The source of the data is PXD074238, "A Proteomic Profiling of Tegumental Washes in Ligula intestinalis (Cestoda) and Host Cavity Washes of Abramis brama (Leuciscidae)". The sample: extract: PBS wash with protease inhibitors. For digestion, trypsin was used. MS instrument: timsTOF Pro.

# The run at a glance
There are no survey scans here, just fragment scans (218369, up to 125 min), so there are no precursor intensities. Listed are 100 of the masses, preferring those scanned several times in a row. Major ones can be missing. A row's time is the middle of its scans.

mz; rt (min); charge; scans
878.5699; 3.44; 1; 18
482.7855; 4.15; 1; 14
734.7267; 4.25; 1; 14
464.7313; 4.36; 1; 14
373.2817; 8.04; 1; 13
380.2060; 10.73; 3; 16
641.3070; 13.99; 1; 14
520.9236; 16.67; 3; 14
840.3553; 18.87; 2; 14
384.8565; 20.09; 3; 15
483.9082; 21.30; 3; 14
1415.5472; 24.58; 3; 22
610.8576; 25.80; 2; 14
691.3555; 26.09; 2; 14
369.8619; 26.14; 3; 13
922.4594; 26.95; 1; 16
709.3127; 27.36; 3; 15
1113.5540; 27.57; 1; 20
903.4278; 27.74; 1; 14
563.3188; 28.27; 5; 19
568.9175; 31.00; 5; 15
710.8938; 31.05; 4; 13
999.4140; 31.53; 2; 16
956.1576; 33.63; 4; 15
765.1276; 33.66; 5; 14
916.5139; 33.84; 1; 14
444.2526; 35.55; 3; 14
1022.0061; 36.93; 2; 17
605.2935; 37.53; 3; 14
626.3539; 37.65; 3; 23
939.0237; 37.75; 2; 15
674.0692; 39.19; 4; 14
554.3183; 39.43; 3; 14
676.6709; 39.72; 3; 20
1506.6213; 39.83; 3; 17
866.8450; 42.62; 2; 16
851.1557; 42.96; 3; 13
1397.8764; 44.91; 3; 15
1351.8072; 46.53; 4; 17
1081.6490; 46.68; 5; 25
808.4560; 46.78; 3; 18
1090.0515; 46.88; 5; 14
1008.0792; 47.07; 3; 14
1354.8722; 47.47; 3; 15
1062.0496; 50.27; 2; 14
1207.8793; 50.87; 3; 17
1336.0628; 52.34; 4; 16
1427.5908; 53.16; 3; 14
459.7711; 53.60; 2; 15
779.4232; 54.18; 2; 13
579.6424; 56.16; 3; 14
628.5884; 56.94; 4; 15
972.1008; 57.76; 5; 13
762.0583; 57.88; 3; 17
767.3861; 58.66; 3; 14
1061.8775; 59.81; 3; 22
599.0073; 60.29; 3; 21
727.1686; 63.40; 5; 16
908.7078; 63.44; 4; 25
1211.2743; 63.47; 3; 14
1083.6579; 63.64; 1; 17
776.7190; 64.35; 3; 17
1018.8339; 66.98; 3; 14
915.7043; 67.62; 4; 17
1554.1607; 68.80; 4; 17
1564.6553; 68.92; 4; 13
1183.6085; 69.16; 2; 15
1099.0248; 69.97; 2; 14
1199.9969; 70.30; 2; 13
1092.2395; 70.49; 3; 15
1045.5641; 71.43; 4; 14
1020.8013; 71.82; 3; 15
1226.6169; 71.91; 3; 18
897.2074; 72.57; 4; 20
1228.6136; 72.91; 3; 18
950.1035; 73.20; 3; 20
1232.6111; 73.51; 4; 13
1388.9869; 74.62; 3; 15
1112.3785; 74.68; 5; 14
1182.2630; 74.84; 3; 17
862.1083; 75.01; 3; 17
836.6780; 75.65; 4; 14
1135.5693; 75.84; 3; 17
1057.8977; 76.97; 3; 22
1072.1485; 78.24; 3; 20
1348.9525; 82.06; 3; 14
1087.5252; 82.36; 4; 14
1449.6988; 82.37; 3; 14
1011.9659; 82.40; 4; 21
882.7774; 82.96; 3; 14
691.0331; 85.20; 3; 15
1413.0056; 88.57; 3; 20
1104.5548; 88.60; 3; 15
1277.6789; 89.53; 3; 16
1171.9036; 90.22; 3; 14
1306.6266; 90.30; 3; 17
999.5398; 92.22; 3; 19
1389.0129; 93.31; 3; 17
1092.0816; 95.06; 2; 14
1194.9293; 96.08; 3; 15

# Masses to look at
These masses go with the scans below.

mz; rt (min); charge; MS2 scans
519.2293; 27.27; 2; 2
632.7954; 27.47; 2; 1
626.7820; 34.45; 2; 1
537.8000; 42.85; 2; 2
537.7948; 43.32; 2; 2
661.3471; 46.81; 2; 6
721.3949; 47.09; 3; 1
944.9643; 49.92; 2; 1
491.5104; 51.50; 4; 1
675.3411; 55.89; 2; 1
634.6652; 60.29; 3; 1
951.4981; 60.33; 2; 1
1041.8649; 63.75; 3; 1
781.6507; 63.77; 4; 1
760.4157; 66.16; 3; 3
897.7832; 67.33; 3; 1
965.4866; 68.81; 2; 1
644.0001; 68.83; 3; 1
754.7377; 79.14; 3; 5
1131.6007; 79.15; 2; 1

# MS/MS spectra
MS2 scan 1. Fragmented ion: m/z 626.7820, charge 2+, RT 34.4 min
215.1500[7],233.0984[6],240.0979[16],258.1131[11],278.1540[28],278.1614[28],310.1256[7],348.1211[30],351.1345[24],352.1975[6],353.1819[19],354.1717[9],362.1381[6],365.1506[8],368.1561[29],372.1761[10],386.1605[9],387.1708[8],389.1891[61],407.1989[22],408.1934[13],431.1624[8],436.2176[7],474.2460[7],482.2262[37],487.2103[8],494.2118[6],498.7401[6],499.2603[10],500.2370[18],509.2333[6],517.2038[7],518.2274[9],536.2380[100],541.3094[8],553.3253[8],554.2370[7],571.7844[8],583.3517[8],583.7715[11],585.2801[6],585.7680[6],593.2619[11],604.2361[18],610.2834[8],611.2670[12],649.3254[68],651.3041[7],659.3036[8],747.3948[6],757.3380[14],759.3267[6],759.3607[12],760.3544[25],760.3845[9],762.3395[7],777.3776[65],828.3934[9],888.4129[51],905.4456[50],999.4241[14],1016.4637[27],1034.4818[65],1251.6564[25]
Assignment: AM(ox)EQQLEEMK [99%]
Annotation:
m/z 278.1540: y2
m/z 348.1211: b3
m/z 372.1761: internal-LEE
m/z 389.1891: y6²⁺
m/z 407.1989: y3
m/z 500.2370: internal-QLEE
m/z 509.2333: y8-NH3²⁺
m/z 518.2274: y4-H2O
m/z 536.2380: y4
m/z 604.2361: b5
m/z 649.3254: y5
m/z 759.3607: y6-H2O
m/z 760.3544: y6-NH3
m/z 777.3776: y6
m/z 888.4129: y7-NH3
m/z 905.4456: y7
m/z 1016.4637: y8-H2O
m/z 1034.4818: y8

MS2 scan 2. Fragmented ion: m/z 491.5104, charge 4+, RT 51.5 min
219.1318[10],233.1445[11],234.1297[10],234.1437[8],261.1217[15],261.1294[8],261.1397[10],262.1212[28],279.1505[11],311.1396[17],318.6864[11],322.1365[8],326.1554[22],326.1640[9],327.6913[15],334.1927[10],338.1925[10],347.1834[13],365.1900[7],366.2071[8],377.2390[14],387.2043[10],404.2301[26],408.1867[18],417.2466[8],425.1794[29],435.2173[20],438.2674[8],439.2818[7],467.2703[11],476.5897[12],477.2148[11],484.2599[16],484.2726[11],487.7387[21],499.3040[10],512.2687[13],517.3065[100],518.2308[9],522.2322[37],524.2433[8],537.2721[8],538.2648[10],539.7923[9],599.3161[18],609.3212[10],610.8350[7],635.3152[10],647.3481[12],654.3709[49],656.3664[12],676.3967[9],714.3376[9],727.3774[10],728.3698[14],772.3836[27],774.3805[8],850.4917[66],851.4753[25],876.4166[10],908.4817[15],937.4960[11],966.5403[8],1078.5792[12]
Assignment: IPYFNIHPMPVHLTQR [90%]
Annotation:
m/z 318.6864: y5-H2O²⁺
m/z 326.1554: internal-PMP
m/z 327.6913: y5²⁺
m/z 365.1900: internal-NIH
m/z 387.2043: y3-NH3
m/z 404.2301: y3
m/z 425.1794: internal-YFN
m/z 499.3040: y4-H2O
m/z 517.3065: y4
m/z 522.2322: internal-PYFN
m/z 538.2648: internal-YFNI
m/z 539.7923: y9²⁺
m/z 599.3161: y10-H2O²⁺
m/z 635.3152: b5
m/z 654.3709: y5
m/z 850.4917: y7
m/z 1078.5792: y9

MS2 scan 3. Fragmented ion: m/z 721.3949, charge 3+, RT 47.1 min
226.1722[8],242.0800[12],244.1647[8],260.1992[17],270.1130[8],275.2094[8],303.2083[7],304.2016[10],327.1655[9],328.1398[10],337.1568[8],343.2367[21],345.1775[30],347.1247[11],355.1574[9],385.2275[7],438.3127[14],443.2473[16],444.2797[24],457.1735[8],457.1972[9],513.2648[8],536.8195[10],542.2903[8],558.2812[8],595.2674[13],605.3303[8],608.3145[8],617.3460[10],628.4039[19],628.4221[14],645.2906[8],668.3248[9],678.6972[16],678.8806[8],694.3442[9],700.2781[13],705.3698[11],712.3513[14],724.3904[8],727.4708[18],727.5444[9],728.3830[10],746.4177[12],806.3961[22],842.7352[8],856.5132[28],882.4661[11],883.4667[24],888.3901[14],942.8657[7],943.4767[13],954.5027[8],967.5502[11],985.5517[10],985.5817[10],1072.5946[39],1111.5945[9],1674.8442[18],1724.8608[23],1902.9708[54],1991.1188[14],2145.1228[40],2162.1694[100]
Assignment: KPLVLC(cam)GDLNVAHQEIDLK [90%]
Annotation:
m/z 260.1992: y2
m/z 438.3127: b4
m/z 605.3303: b11²⁺
m/z 617.3460: y5
m/z 678.6972: y18³⁺
m/z 728.3830: y6-NH3
m/z 806.3961: y14²⁺
m/z 882.4661: y7
m/z 883.4667: b8
m/z 943.4767: b17-NH3²⁺
m/z 1674.8442: b15
m/z 1724.8608: y15
m/z 1902.9708: b17
m/z 2162.1694: p

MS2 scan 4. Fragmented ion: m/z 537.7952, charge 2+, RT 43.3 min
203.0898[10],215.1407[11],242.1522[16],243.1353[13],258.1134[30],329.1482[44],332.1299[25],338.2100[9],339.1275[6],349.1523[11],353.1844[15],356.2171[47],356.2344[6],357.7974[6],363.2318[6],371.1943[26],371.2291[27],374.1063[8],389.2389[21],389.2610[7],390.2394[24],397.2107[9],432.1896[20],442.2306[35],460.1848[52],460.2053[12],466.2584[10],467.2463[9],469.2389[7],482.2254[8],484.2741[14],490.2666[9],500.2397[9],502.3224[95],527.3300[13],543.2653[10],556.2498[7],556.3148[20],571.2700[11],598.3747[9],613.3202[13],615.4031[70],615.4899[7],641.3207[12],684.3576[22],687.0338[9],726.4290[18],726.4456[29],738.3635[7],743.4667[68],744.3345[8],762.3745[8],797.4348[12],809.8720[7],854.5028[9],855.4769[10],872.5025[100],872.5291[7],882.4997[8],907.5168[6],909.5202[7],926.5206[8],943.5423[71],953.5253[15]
Assignment: MAEQILELK [99%]
Annotation:
m/z 215.1407: internal-LE-CO
m/z 243.1353: internal-LE
m/z 332.1299: b3
m/z 356.2171: internal-ILE
m/z 363.2318: y6-H2O²⁺
m/z 371.1943: internal-EQI
m/z 371.2291: y3-H2O
m/z 389.2389: y3
m/z 432.1896: a4
m/z 442.2306: internal-AEQI
m/z 460.1848: b4
m/z 484.2741: internal-EQIL
m/z 502.3224: y4
m/z 556.2498: b5-NH3
m/z 598.3747: y5-NH3
m/z 615.4031: y5
m/z 726.4456: y6-NH3
m/z 743.4667: y6
m/z 854.5028: y7-H2O
m/z 855.4769: y7-NH3
m/z 872.5025: y7
m/z 926.5206: y8-NH3
m/z 943.5423: y8

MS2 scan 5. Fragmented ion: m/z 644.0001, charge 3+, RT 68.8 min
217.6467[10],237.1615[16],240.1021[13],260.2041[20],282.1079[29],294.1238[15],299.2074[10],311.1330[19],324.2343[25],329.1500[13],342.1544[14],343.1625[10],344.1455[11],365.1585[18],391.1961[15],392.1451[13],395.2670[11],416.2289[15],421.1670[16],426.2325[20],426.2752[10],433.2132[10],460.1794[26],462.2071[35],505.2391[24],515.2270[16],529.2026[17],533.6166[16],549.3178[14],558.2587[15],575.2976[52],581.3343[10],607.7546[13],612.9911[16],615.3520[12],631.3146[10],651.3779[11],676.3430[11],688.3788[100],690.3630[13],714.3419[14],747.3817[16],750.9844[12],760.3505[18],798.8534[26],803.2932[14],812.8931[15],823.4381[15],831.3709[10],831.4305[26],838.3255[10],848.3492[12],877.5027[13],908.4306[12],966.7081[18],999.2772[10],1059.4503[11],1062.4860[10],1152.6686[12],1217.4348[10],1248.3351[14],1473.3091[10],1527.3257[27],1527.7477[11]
Assignment: (fo)-GHAAPILYAAWAEAGYIK [30%]
Annotation:
m/z 294.1238: b3
m/z 329.1500: internal-AEAG
m/z 365.1585: b4
m/z 395.2670: internal-APIL
m/z 426.2325: b8²⁺
m/z 462.2071: b5
m/z 575.2976: b6
m/z 688.3788: b7

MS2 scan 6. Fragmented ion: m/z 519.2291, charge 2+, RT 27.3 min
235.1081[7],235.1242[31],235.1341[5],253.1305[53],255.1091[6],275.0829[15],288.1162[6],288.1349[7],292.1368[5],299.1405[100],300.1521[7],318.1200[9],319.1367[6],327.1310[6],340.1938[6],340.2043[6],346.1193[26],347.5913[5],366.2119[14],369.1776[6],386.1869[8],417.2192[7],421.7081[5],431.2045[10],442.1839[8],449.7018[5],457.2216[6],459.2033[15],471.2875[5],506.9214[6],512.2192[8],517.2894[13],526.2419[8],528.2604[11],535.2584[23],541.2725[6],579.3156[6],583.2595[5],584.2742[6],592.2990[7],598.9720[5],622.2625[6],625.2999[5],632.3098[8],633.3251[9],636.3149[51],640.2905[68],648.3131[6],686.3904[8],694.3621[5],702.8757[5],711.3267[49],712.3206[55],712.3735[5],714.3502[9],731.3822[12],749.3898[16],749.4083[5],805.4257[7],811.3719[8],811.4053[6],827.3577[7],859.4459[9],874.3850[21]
Assignment: YYAGGC(cam)LPH [99%]
Annotation:
m/z 253.1305: y2
m/z 275.0829: internal-GGC(cam)
m/z 292.1368: y5²⁺
m/z 299.1405: a2
m/z 327.1310: b2
m/z 346.1193: internal-AGGC(cam)
m/z 366.2119: y3
m/z 512.2192: b5
m/z 526.2419: y4
m/z 583.2595: y5
m/z 640.2905: y6
m/z 711.3267: y7
m/z 874.3850: y8

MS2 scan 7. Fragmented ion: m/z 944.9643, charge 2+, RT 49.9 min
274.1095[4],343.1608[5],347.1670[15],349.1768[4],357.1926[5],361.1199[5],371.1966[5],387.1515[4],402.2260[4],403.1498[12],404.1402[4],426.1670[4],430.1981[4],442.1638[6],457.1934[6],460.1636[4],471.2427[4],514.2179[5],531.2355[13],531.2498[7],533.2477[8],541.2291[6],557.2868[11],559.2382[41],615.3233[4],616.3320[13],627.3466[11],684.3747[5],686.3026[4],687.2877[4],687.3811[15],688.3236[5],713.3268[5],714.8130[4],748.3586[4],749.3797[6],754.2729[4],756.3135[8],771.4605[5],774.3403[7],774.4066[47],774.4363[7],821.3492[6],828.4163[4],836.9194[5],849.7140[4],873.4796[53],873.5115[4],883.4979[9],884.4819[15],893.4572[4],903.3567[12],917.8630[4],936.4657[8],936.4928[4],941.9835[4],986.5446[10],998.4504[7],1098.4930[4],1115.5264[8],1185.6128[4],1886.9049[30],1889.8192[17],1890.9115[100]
Assignment: DTADGVSQELVSAGLVDGR [99%]
Annotation:
m/z 343.1608: internal-ADGV
m/z 347.1670: y3
m/z 403.1498: b4
m/z 442.1638: b5-H2O
m/z 460.1636: b5
m/z 541.2291: b6-H2O
m/z 559.2382: b6
m/z 616.3320: y6
m/z 687.3811: y7
m/z 756.3135: b8-H2O
m/z 774.3403: b8
m/z 774.4066: y8
m/z 828.4163: y17-NH3²⁺
m/z 836.9194: y17²⁺
m/z 873.4796: y9
m/z 903.3567: b9
m/z 936.4657: p-NH3²⁺
m/z 986.5446: y10
m/z 998.4504: b10-H2O
m/z 1098.4930: b11-NH3
m/z 1115.5264: b11

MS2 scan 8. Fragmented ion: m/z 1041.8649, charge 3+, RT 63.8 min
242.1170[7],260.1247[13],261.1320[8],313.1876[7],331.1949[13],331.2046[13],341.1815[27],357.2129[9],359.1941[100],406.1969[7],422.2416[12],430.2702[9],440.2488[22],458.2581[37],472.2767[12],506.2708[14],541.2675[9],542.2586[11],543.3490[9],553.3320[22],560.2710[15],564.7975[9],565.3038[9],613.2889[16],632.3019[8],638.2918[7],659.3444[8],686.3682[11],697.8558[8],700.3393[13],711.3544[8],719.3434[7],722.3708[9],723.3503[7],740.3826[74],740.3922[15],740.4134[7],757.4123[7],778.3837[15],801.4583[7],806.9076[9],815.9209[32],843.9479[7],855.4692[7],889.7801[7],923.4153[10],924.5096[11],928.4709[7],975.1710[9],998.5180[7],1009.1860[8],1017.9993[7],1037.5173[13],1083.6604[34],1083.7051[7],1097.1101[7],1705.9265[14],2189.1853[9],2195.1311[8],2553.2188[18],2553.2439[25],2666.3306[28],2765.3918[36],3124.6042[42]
Assignment: TTGVVLDAGDGVTHAVPIYEGFAIPHSIMR [90%]
Annotation:
m/z 242.1170: b3-H2O
m/z 260.1247: b3
m/z 331.1949: a4
m/z 341.1815: b4-H2O
m/z 357.2129: internal-TGVV
m/z 359.1941: b4
m/z 406.1969: internal-IYE
m/z 440.2488: b5-H2O
m/z 458.2581: b5
m/z 506.2708: y4
m/z 553.3320: b6-H2O
m/z 560.2710: internal-PIYEG
m/z 564.7975: y10²⁺
m/z 565.3038: y10²⁺ iso1
m/z 686.3682: b7
m/z 697.8558: b15²⁺
m/z 722.3708: y6-H2O
m/z 723.3503: y6-NH3
m/z 740.3826: y6
m/z 757.4123: b8
m/z 806.9076: y14-H2O²⁺
m/z 815.9209: y14²⁺
m/z 924.5096: y8
m/z 998.5180: b20²⁺
m/z 1017.9993: b21-H2O²⁺
m/z 2195.1311: y20
m/z 2553.2439: y24
m/z 2666.3306: y25
m/z 2765.3918: y26

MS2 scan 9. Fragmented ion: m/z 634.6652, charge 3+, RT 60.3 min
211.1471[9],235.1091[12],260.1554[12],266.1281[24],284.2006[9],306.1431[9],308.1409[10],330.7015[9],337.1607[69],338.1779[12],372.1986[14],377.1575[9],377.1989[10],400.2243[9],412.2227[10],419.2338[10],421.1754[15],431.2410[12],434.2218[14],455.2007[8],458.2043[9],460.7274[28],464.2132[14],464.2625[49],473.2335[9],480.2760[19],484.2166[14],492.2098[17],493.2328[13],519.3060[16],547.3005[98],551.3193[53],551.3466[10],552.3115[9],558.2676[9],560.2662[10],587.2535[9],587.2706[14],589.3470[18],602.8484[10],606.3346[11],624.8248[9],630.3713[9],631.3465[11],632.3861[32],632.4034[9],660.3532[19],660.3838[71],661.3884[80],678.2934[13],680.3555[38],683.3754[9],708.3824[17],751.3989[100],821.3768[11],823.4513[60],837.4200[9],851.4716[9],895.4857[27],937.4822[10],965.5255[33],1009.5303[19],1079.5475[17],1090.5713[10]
Assignment: GHAAPILYAAWAEAGYIK [99%]
Annotation:
m/z 235.1091: internal-YA
m/z 266.1281: b3
m/z 306.1431: internal-YAA
m/z 330.7015: b7²⁺
m/z 337.1607: b4
m/z 412.2227: b8²⁺
m/z 421.1754: internal-EAGY
m/z 434.2218: b5
m/z 458.2043: internal-AWAE
m/z 460.7274: y8-NH3²⁺
m/z 480.2760: y4
m/z 519.3060: a6
m/z 547.3005: b6
m/z 551.3193: y5
m/z 632.3861: a7
m/z 660.3838: b7
m/z 680.3555: y6
m/z 751.3989: y7
m/z 823.4513: b8
m/z 937.4822: y8
m/z 965.5255: b10
m/z 1079.5475: y10

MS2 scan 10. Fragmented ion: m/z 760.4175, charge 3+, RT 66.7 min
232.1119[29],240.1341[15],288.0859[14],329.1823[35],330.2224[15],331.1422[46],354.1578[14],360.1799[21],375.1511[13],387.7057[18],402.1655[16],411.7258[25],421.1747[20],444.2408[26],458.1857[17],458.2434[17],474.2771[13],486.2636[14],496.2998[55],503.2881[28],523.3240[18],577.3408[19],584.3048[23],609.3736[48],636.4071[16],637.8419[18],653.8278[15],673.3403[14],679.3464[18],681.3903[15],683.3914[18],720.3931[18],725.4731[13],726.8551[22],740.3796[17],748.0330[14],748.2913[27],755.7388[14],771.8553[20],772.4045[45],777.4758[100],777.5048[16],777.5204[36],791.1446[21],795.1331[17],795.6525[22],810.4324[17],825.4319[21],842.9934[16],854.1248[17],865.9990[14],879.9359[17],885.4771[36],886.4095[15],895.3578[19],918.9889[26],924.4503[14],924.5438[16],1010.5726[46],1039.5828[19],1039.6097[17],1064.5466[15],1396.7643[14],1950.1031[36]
Assignment: C(cam)VALSQLLVEQNFPAIAIHR [90%]
Annotation:
m/z 232.1119: a2
m/z 329.1823: internal-LSQ
m/z 331.1422: b3
m/z 496.2998: y4
m/z 772.4045: b7
m/z 777.4758: y7
m/z 865.9990: y15-H2O²⁺
m/z 924.5438: y8
m/z 1010.5726: y18²⁺

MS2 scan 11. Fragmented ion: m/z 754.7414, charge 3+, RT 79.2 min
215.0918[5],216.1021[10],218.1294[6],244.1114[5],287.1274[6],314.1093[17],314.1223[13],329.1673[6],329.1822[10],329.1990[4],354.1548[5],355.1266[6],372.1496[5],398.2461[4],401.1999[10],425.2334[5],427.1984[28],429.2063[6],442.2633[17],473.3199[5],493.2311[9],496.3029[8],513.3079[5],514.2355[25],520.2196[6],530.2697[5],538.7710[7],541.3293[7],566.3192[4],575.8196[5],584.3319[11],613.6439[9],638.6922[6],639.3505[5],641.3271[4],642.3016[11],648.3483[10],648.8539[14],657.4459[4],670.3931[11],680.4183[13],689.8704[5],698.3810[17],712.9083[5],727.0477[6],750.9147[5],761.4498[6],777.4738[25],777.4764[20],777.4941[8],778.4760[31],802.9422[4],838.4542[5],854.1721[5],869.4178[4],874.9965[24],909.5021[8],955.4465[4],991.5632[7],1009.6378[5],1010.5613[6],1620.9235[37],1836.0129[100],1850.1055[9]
Assignment: C(pyrocam)VALSQLLVEQNFPAIAIHR [40%]
Annotation:
m/z 314.1223: b3
m/z 329.1822: internal-LSQ
m/z 372.1496: internal-EQN
m/z 427.1984: b4
m/z 442.2633: internal-LSQL
m/z 496.3029: y4
m/z 514.2355: b5
m/z 639.3505: y11-H2O²⁺
m/z 642.3016: b6
m/z 648.3483: y11²⁺
m/z 648.8539: y11²⁺ iso1
m/z 680.4183: y6
m/z 777.4738: y7
m/z 874.9965: y15²⁺
m/z 909.5021: y16-H2O²⁺
m/z 1010.5613: y18²⁺
m/z 1620.9235: y14
m/z 1836.0129: y16

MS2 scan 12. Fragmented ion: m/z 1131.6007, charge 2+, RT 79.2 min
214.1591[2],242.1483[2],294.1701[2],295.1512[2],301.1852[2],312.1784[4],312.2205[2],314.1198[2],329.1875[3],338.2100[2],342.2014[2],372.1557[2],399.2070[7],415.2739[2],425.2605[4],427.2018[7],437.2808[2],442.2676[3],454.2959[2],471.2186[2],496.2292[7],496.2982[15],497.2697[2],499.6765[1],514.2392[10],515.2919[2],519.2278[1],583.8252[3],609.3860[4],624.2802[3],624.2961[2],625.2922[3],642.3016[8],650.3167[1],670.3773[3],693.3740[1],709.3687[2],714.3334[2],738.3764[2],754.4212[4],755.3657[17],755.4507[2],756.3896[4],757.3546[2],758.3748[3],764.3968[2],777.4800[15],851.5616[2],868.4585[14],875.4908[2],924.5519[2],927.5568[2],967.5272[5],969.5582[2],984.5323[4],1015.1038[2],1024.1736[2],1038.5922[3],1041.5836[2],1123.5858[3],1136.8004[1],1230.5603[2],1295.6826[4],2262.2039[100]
Compared with scan 10, the neutral mass is about 17.04 Da lighter. The peaks in common include scan 10's y4, y7 and y8. Shifted by that mass: that scan's b7 to 755.3657.
Assignment: C(pyrocam)VALSQLLVEQNFPAIAIHR [70%]
Annotation:
m/z 242.1483: internal-QL
m/z 294.1701: y2-H2O
m/z 295.1512: y2-NH3
m/z 312.1784: y2
m/z 314.1198: b3
m/z 342.2014: internal-LVE
m/z 399.2070: a4
m/z 425.2605: y3
m/z 427.2018: b4
m/z 442.2676: internal-LSQL
m/z 471.2186: internal-VEQN
m/z 496.2292: b5-H2O
m/z 496.2982: y4
m/z 514.2392: b5
m/z 583.8252: y10²⁺
m/z 609.3860: y5
m/z 624.2802: b6-H2O
m/z 642.3016: b6
m/z 754.4212: y13²⁺
m/z 755.3657: b7
m/z 777.4800: y7
m/z 868.4585: b8
m/z 924.5519: y8
m/z 967.5272: b9
m/z 1038.5922: y9
m/z 1295.6826: y11
m/z 2262.2039: p

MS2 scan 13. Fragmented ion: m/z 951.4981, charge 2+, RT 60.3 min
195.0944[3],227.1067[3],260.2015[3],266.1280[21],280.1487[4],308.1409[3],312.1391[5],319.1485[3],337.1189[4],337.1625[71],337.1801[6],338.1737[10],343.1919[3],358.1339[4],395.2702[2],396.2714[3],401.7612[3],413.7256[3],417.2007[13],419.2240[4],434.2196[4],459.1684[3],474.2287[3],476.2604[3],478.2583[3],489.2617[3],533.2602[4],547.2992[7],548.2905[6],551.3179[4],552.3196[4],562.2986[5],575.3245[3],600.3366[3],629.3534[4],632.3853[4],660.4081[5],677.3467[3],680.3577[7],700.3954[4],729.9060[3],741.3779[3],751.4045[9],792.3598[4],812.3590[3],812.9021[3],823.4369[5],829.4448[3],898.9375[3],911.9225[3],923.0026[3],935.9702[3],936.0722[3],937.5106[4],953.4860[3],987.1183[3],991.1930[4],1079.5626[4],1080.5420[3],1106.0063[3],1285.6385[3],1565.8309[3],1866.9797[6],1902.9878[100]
The same neutral mass as scan 9, at another charge and at about the same time. Recurring here: that scan's b4, b5, b6, b8, y5, y6, y7 and y10.
Assignment: GHAAPILYAAWAEAGYIK [99%]
Annotation:
m/z 260.2015: y2
m/z 266.1280: b3
m/z 319.1485: b4-H2O
m/z 337.1625: b4
m/z 395.2702: internal-APIL
m/z 434.2196: b5
m/z 547.2992: b6
m/z 551.3179: y5
m/z 680.3577: y6
m/z 751.4045: y7
m/z 812.9021: b16-H2O²⁺
m/z 823.4369: b8
m/z 923.0026: y17²⁺
m/z 1079.5626: y10
m/z 1565.8309: y14

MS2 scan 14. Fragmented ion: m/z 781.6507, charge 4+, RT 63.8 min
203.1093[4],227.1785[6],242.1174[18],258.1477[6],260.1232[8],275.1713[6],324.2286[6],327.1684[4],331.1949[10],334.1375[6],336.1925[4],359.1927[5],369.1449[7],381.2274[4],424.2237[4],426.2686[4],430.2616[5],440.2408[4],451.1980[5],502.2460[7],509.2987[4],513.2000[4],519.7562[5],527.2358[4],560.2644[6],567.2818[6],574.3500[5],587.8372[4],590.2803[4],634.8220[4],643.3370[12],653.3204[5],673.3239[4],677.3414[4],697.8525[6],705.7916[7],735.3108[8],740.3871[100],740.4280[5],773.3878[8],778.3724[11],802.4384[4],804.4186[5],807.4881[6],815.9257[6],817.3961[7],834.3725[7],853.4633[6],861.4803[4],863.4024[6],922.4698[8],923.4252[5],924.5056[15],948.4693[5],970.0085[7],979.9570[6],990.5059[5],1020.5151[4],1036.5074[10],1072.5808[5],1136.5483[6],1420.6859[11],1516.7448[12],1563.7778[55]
Same neutral mass as scan 8, at another charge and at about the same time. Recurring here: scan 8's b3, b4, b15²⁺, y6, y8 and y14²⁺.
Assignment: TTGVVLDAGDGVTHAVPIYEGFAIPHSIMR [90%]
Annotation:
m/z 242.1174: b3-H2O
m/z 260.1232: b3
m/z 331.1949: a4
m/z 334.1375: internal-EGF
m/z 359.1927: b4
m/z 643.3370: y5
m/z 653.3204: b14-H2O²⁺
m/z 697.8525: b15²⁺
m/z 740.3871: y6
m/z 815.9257: y14²⁺
m/z 853.4633: y7
m/z 922.4698: y26³⁺
m/z 924.5056: y8
m/z 1420.6859: y12
m/z 1516.7448: y13-NH3

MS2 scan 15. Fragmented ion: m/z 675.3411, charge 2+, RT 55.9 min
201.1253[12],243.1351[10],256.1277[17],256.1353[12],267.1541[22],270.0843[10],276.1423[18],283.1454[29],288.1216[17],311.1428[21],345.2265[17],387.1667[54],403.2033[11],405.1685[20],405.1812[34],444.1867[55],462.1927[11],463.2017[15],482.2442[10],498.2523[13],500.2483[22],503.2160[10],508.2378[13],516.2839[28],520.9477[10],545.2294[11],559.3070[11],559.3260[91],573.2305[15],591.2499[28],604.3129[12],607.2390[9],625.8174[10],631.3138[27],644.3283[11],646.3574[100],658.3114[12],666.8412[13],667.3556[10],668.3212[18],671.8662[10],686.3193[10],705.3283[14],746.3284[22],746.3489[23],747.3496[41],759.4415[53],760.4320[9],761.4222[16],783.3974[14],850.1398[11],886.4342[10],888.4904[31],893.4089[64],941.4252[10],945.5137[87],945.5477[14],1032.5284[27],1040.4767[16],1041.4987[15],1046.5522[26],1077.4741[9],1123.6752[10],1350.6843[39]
Assignment: (fo)-GAFTGEISPAMIK [75%]
Annotation:
m/z 243.1351: internal-EI
m/z 256.1277: internal-SPA
m/z 387.1667: b4-H2O
m/z 405.1812: b4
m/z 444.1867: b5-H2O
m/z 462.1927: b5
m/z 559.3260: y5
m/z 573.2305: b6-H2O
m/z 591.2499: b6
m/z 646.3574: y6
m/z 666.8412: p-NH3²⁺
m/z 686.3193: b7-H2O
m/z 759.4415: y7
m/z 888.4904: y8
m/z 941.4252: b10-H2O
m/z 945.5137: y9
m/z 1046.5522: y10

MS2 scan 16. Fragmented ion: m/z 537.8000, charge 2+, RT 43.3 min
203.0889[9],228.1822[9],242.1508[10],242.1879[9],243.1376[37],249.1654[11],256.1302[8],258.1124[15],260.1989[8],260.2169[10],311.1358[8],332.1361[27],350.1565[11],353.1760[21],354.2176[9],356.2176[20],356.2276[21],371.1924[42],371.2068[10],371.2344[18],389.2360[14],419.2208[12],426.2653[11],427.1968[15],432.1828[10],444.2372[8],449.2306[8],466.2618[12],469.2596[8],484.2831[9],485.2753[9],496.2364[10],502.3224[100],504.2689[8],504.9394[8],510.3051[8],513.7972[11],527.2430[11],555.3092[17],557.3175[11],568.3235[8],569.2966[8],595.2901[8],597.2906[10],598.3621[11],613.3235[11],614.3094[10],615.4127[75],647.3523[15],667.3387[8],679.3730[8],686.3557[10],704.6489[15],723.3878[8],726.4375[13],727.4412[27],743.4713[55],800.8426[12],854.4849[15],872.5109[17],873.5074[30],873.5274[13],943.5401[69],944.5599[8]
The same precursor as scan 4 and at about the same time. The peaks in common include scan 4's y3, y4, y5, y6, y7 and y8.
Assignment: MAEQILELK [99%]
Annotation:
m/z 203.0889: b2
m/z 242.1879: y2-H2O
m/z 260.1989: y2
m/z 356.2176: internal-ILE
m/z 371.1924: internal-EQI
m/z 371.2344: y3-H2O
m/z 389.2360: y3
m/z 502.3224: y4
m/z 615.4127: y5
m/z 686.3557: b6
m/z 726.4375: y6-NH3
m/z 743.4713: y6
m/z 854.4849: y7-H2O
m/z 872.5109: y7
m/z 943.5401: y8

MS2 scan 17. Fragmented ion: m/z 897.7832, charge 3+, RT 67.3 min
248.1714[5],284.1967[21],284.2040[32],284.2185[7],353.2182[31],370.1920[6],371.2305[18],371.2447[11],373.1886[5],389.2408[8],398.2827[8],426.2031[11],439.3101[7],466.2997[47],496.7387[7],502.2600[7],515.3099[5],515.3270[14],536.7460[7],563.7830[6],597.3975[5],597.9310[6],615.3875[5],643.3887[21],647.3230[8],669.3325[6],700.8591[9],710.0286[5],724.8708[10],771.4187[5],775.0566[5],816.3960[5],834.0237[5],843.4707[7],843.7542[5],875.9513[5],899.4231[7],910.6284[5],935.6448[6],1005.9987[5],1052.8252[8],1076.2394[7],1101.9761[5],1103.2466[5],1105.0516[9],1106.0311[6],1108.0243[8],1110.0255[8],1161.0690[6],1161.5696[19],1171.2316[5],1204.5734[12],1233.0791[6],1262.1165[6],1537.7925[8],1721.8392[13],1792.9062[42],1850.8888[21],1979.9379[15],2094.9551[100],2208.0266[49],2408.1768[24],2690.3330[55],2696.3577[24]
Assignment: GIISILDEEC(cam)LRPGDASDITFLEK [90%]
Annotation:
m/z 284.1967: b3
m/z 353.2182: b4-H2O
m/z 371.2305: b4
m/z 389.2408: y3
m/z 466.2997: b5-H2O
m/z 597.3975: b6
m/z 724.8708: y13²⁺
m/z 1161.0690: y20²⁺
m/z 1204.5734: y21²⁺
m/z 1721.8392: y15
m/z 1850.8888: y16
m/z 1979.9379: y17
m/z 2094.9551: y18
m/z 2208.0266: y19
m/z 2408.1768: y21

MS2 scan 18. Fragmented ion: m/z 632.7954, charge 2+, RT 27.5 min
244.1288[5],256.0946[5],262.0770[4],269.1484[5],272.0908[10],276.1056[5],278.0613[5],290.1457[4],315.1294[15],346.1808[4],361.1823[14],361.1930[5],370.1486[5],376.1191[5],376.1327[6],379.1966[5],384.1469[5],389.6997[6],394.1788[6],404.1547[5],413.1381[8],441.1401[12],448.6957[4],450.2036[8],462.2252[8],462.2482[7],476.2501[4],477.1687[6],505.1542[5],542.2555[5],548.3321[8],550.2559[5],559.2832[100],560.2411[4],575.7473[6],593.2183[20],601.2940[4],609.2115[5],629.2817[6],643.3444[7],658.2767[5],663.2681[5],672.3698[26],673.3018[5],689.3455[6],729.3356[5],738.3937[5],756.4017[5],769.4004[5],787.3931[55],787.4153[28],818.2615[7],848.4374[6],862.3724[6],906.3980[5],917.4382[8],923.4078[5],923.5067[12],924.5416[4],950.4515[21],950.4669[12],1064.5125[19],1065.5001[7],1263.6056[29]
Assignment: AENYDIPTADR [99%]
Annotation:
m/z 290.1457: y2
m/z 315.1294: b3
m/z 361.1823: y3
m/z 462.2252: y4
m/z 542.2555: y5-NH3
m/z 559.2832: y5
m/z 593.2183: b5
m/z 672.3698: y6
m/z 787.3931: y7
m/z 950.4515: y8

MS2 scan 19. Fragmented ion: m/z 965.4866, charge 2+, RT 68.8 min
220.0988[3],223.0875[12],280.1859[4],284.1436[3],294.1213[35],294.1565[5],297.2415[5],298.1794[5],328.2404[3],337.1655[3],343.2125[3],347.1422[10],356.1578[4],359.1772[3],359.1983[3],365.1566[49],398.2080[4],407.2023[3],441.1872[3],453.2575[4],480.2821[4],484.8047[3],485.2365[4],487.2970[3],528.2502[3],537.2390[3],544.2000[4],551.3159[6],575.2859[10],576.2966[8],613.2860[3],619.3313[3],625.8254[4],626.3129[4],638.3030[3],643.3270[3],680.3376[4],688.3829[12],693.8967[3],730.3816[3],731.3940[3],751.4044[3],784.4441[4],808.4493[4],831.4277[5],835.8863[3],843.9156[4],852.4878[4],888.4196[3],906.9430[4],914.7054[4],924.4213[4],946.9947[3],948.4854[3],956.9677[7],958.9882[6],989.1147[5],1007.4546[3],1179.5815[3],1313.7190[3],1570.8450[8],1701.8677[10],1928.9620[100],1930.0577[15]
Compared with scan 13, the neutral mass is about 27.98 Da heavier. The peaks in common include that scan's y5 and y7. Shifted by that mass: that scan's b6 to 575.2859.
Assignment: (fo)-GHAAPILYAAWAEAGYIK [90%]
Annotation:
m/z 294.1213: b3
m/z 347.1422: b4-H2O
m/z 365.1566: b4
m/z 480.2821: y4
m/z 551.3159: y5
m/z 575.2859: b6
m/z 613.2860: y11-NH3²⁺
m/z 625.8254: b12²⁺
m/z 688.3829: b7
m/z 751.4044: y7
m/z 835.8863: b16²⁺
m/z 956.9677: p-NH3²⁺
m/z 1179.5815: b11

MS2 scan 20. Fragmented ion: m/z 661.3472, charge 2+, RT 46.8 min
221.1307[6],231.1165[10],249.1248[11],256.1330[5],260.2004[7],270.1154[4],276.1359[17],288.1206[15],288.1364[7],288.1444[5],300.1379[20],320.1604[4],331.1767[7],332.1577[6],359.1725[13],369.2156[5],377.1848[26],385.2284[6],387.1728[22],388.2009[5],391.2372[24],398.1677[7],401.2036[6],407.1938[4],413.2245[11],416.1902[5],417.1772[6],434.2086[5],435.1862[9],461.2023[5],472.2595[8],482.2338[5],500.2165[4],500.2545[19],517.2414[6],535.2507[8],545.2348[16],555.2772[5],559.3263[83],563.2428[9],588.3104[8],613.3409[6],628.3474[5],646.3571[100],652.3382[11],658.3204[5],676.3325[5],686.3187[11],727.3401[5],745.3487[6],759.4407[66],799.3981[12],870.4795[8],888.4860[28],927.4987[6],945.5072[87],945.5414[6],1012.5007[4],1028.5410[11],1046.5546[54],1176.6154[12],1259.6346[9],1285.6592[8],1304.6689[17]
Assignment: GAFTGEISPAMIK [99%]
Annotation:
m/z 221.1307: internal-FT-CO
m/z 249.1248: internal-FT
m/z 260.2004: y2
m/z 276.1359: b3
m/z 288.1206: internal-TGE
m/z 300.1379: internal-PAM
m/z 320.1604: internal-AFT
m/z 359.1725: b4-H2O
m/z 369.2156: internal-ISPA
m/z 377.1848: b4
m/z 387.1728: internal-SPAM
m/z 391.2372: y3
m/z 401.2036: internal-TGEI
m/z 413.2245: internal-PAMI
m/z 416.1902: b5-H2O
m/z 434.2086: b5
m/z 435.1862: internal-FTGE
m/z 535.2507: a6
m/z 545.2348: b6-H2O
m/z 559.3263: y5
m/z 563.2428: b6
m/z 588.3104: y11-H2O²⁺
m/z 628.3474: y6-H2O
m/z 646.3571: y6
m/z 652.3382: p-H2O²⁺
m/z 658.3204: b7-H2O
m/z 676.3325: b7
m/z 745.3487: b8-H2O
m/z 759.4407: y7
m/z 870.4795: y8-H2O
m/z 888.4860: y8
m/z 927.4987: y9-H2O
m/z 945.5072: y9
m/z 1028.5410: y10-H2O
m/z 1046.5546: y10
m/z 1176.6154: y11-NH3

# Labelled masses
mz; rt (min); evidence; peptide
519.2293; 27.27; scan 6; YYAGGC(cam)LPH
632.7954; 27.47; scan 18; AENYDIPTADR
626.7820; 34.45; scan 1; AM(ox)EQQLEEMK
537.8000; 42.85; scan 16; MAEQILELK
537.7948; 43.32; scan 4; MAEQILELK
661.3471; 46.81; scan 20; GAFTGEISPAMIK
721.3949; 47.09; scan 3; KPLVLC(cam)GDLNVAHQEIDLK
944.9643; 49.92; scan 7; DTADGVSQELVSAGLVDGR
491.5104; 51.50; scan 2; IPYFNIHPMPVHLTQR
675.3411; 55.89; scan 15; (fo)-GAFTGEISPAMIK (uncertain)
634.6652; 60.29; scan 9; GHAAPILYAAWAEAGYIK
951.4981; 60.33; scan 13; GHAAPILYAAWAEAGYIK
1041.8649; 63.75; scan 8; TTGVVLDAGDGVTHAVPIYEGFAIPHSIMR
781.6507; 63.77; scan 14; TTGVVLDAGDGVTHAVPIYEGFAIPHSIMR
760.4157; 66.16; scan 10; C(cam)VALSQLLVEQNFPAIAIHR
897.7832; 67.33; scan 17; GIISILDEEC(cam)LRPGDASDITFLEK
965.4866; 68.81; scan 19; (fo)-GHAAPILYAAWAEAGYIK
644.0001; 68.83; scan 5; (fo)-GHAAPILYAAWAEAGYIK (only a guess)
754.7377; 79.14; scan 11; C(pyrocam)VALSQLLVEQNFPAIAIHR (only a guess)
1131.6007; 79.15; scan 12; C(pyrocam)VALSQLLVEQNFPAIAIHR (uncertain)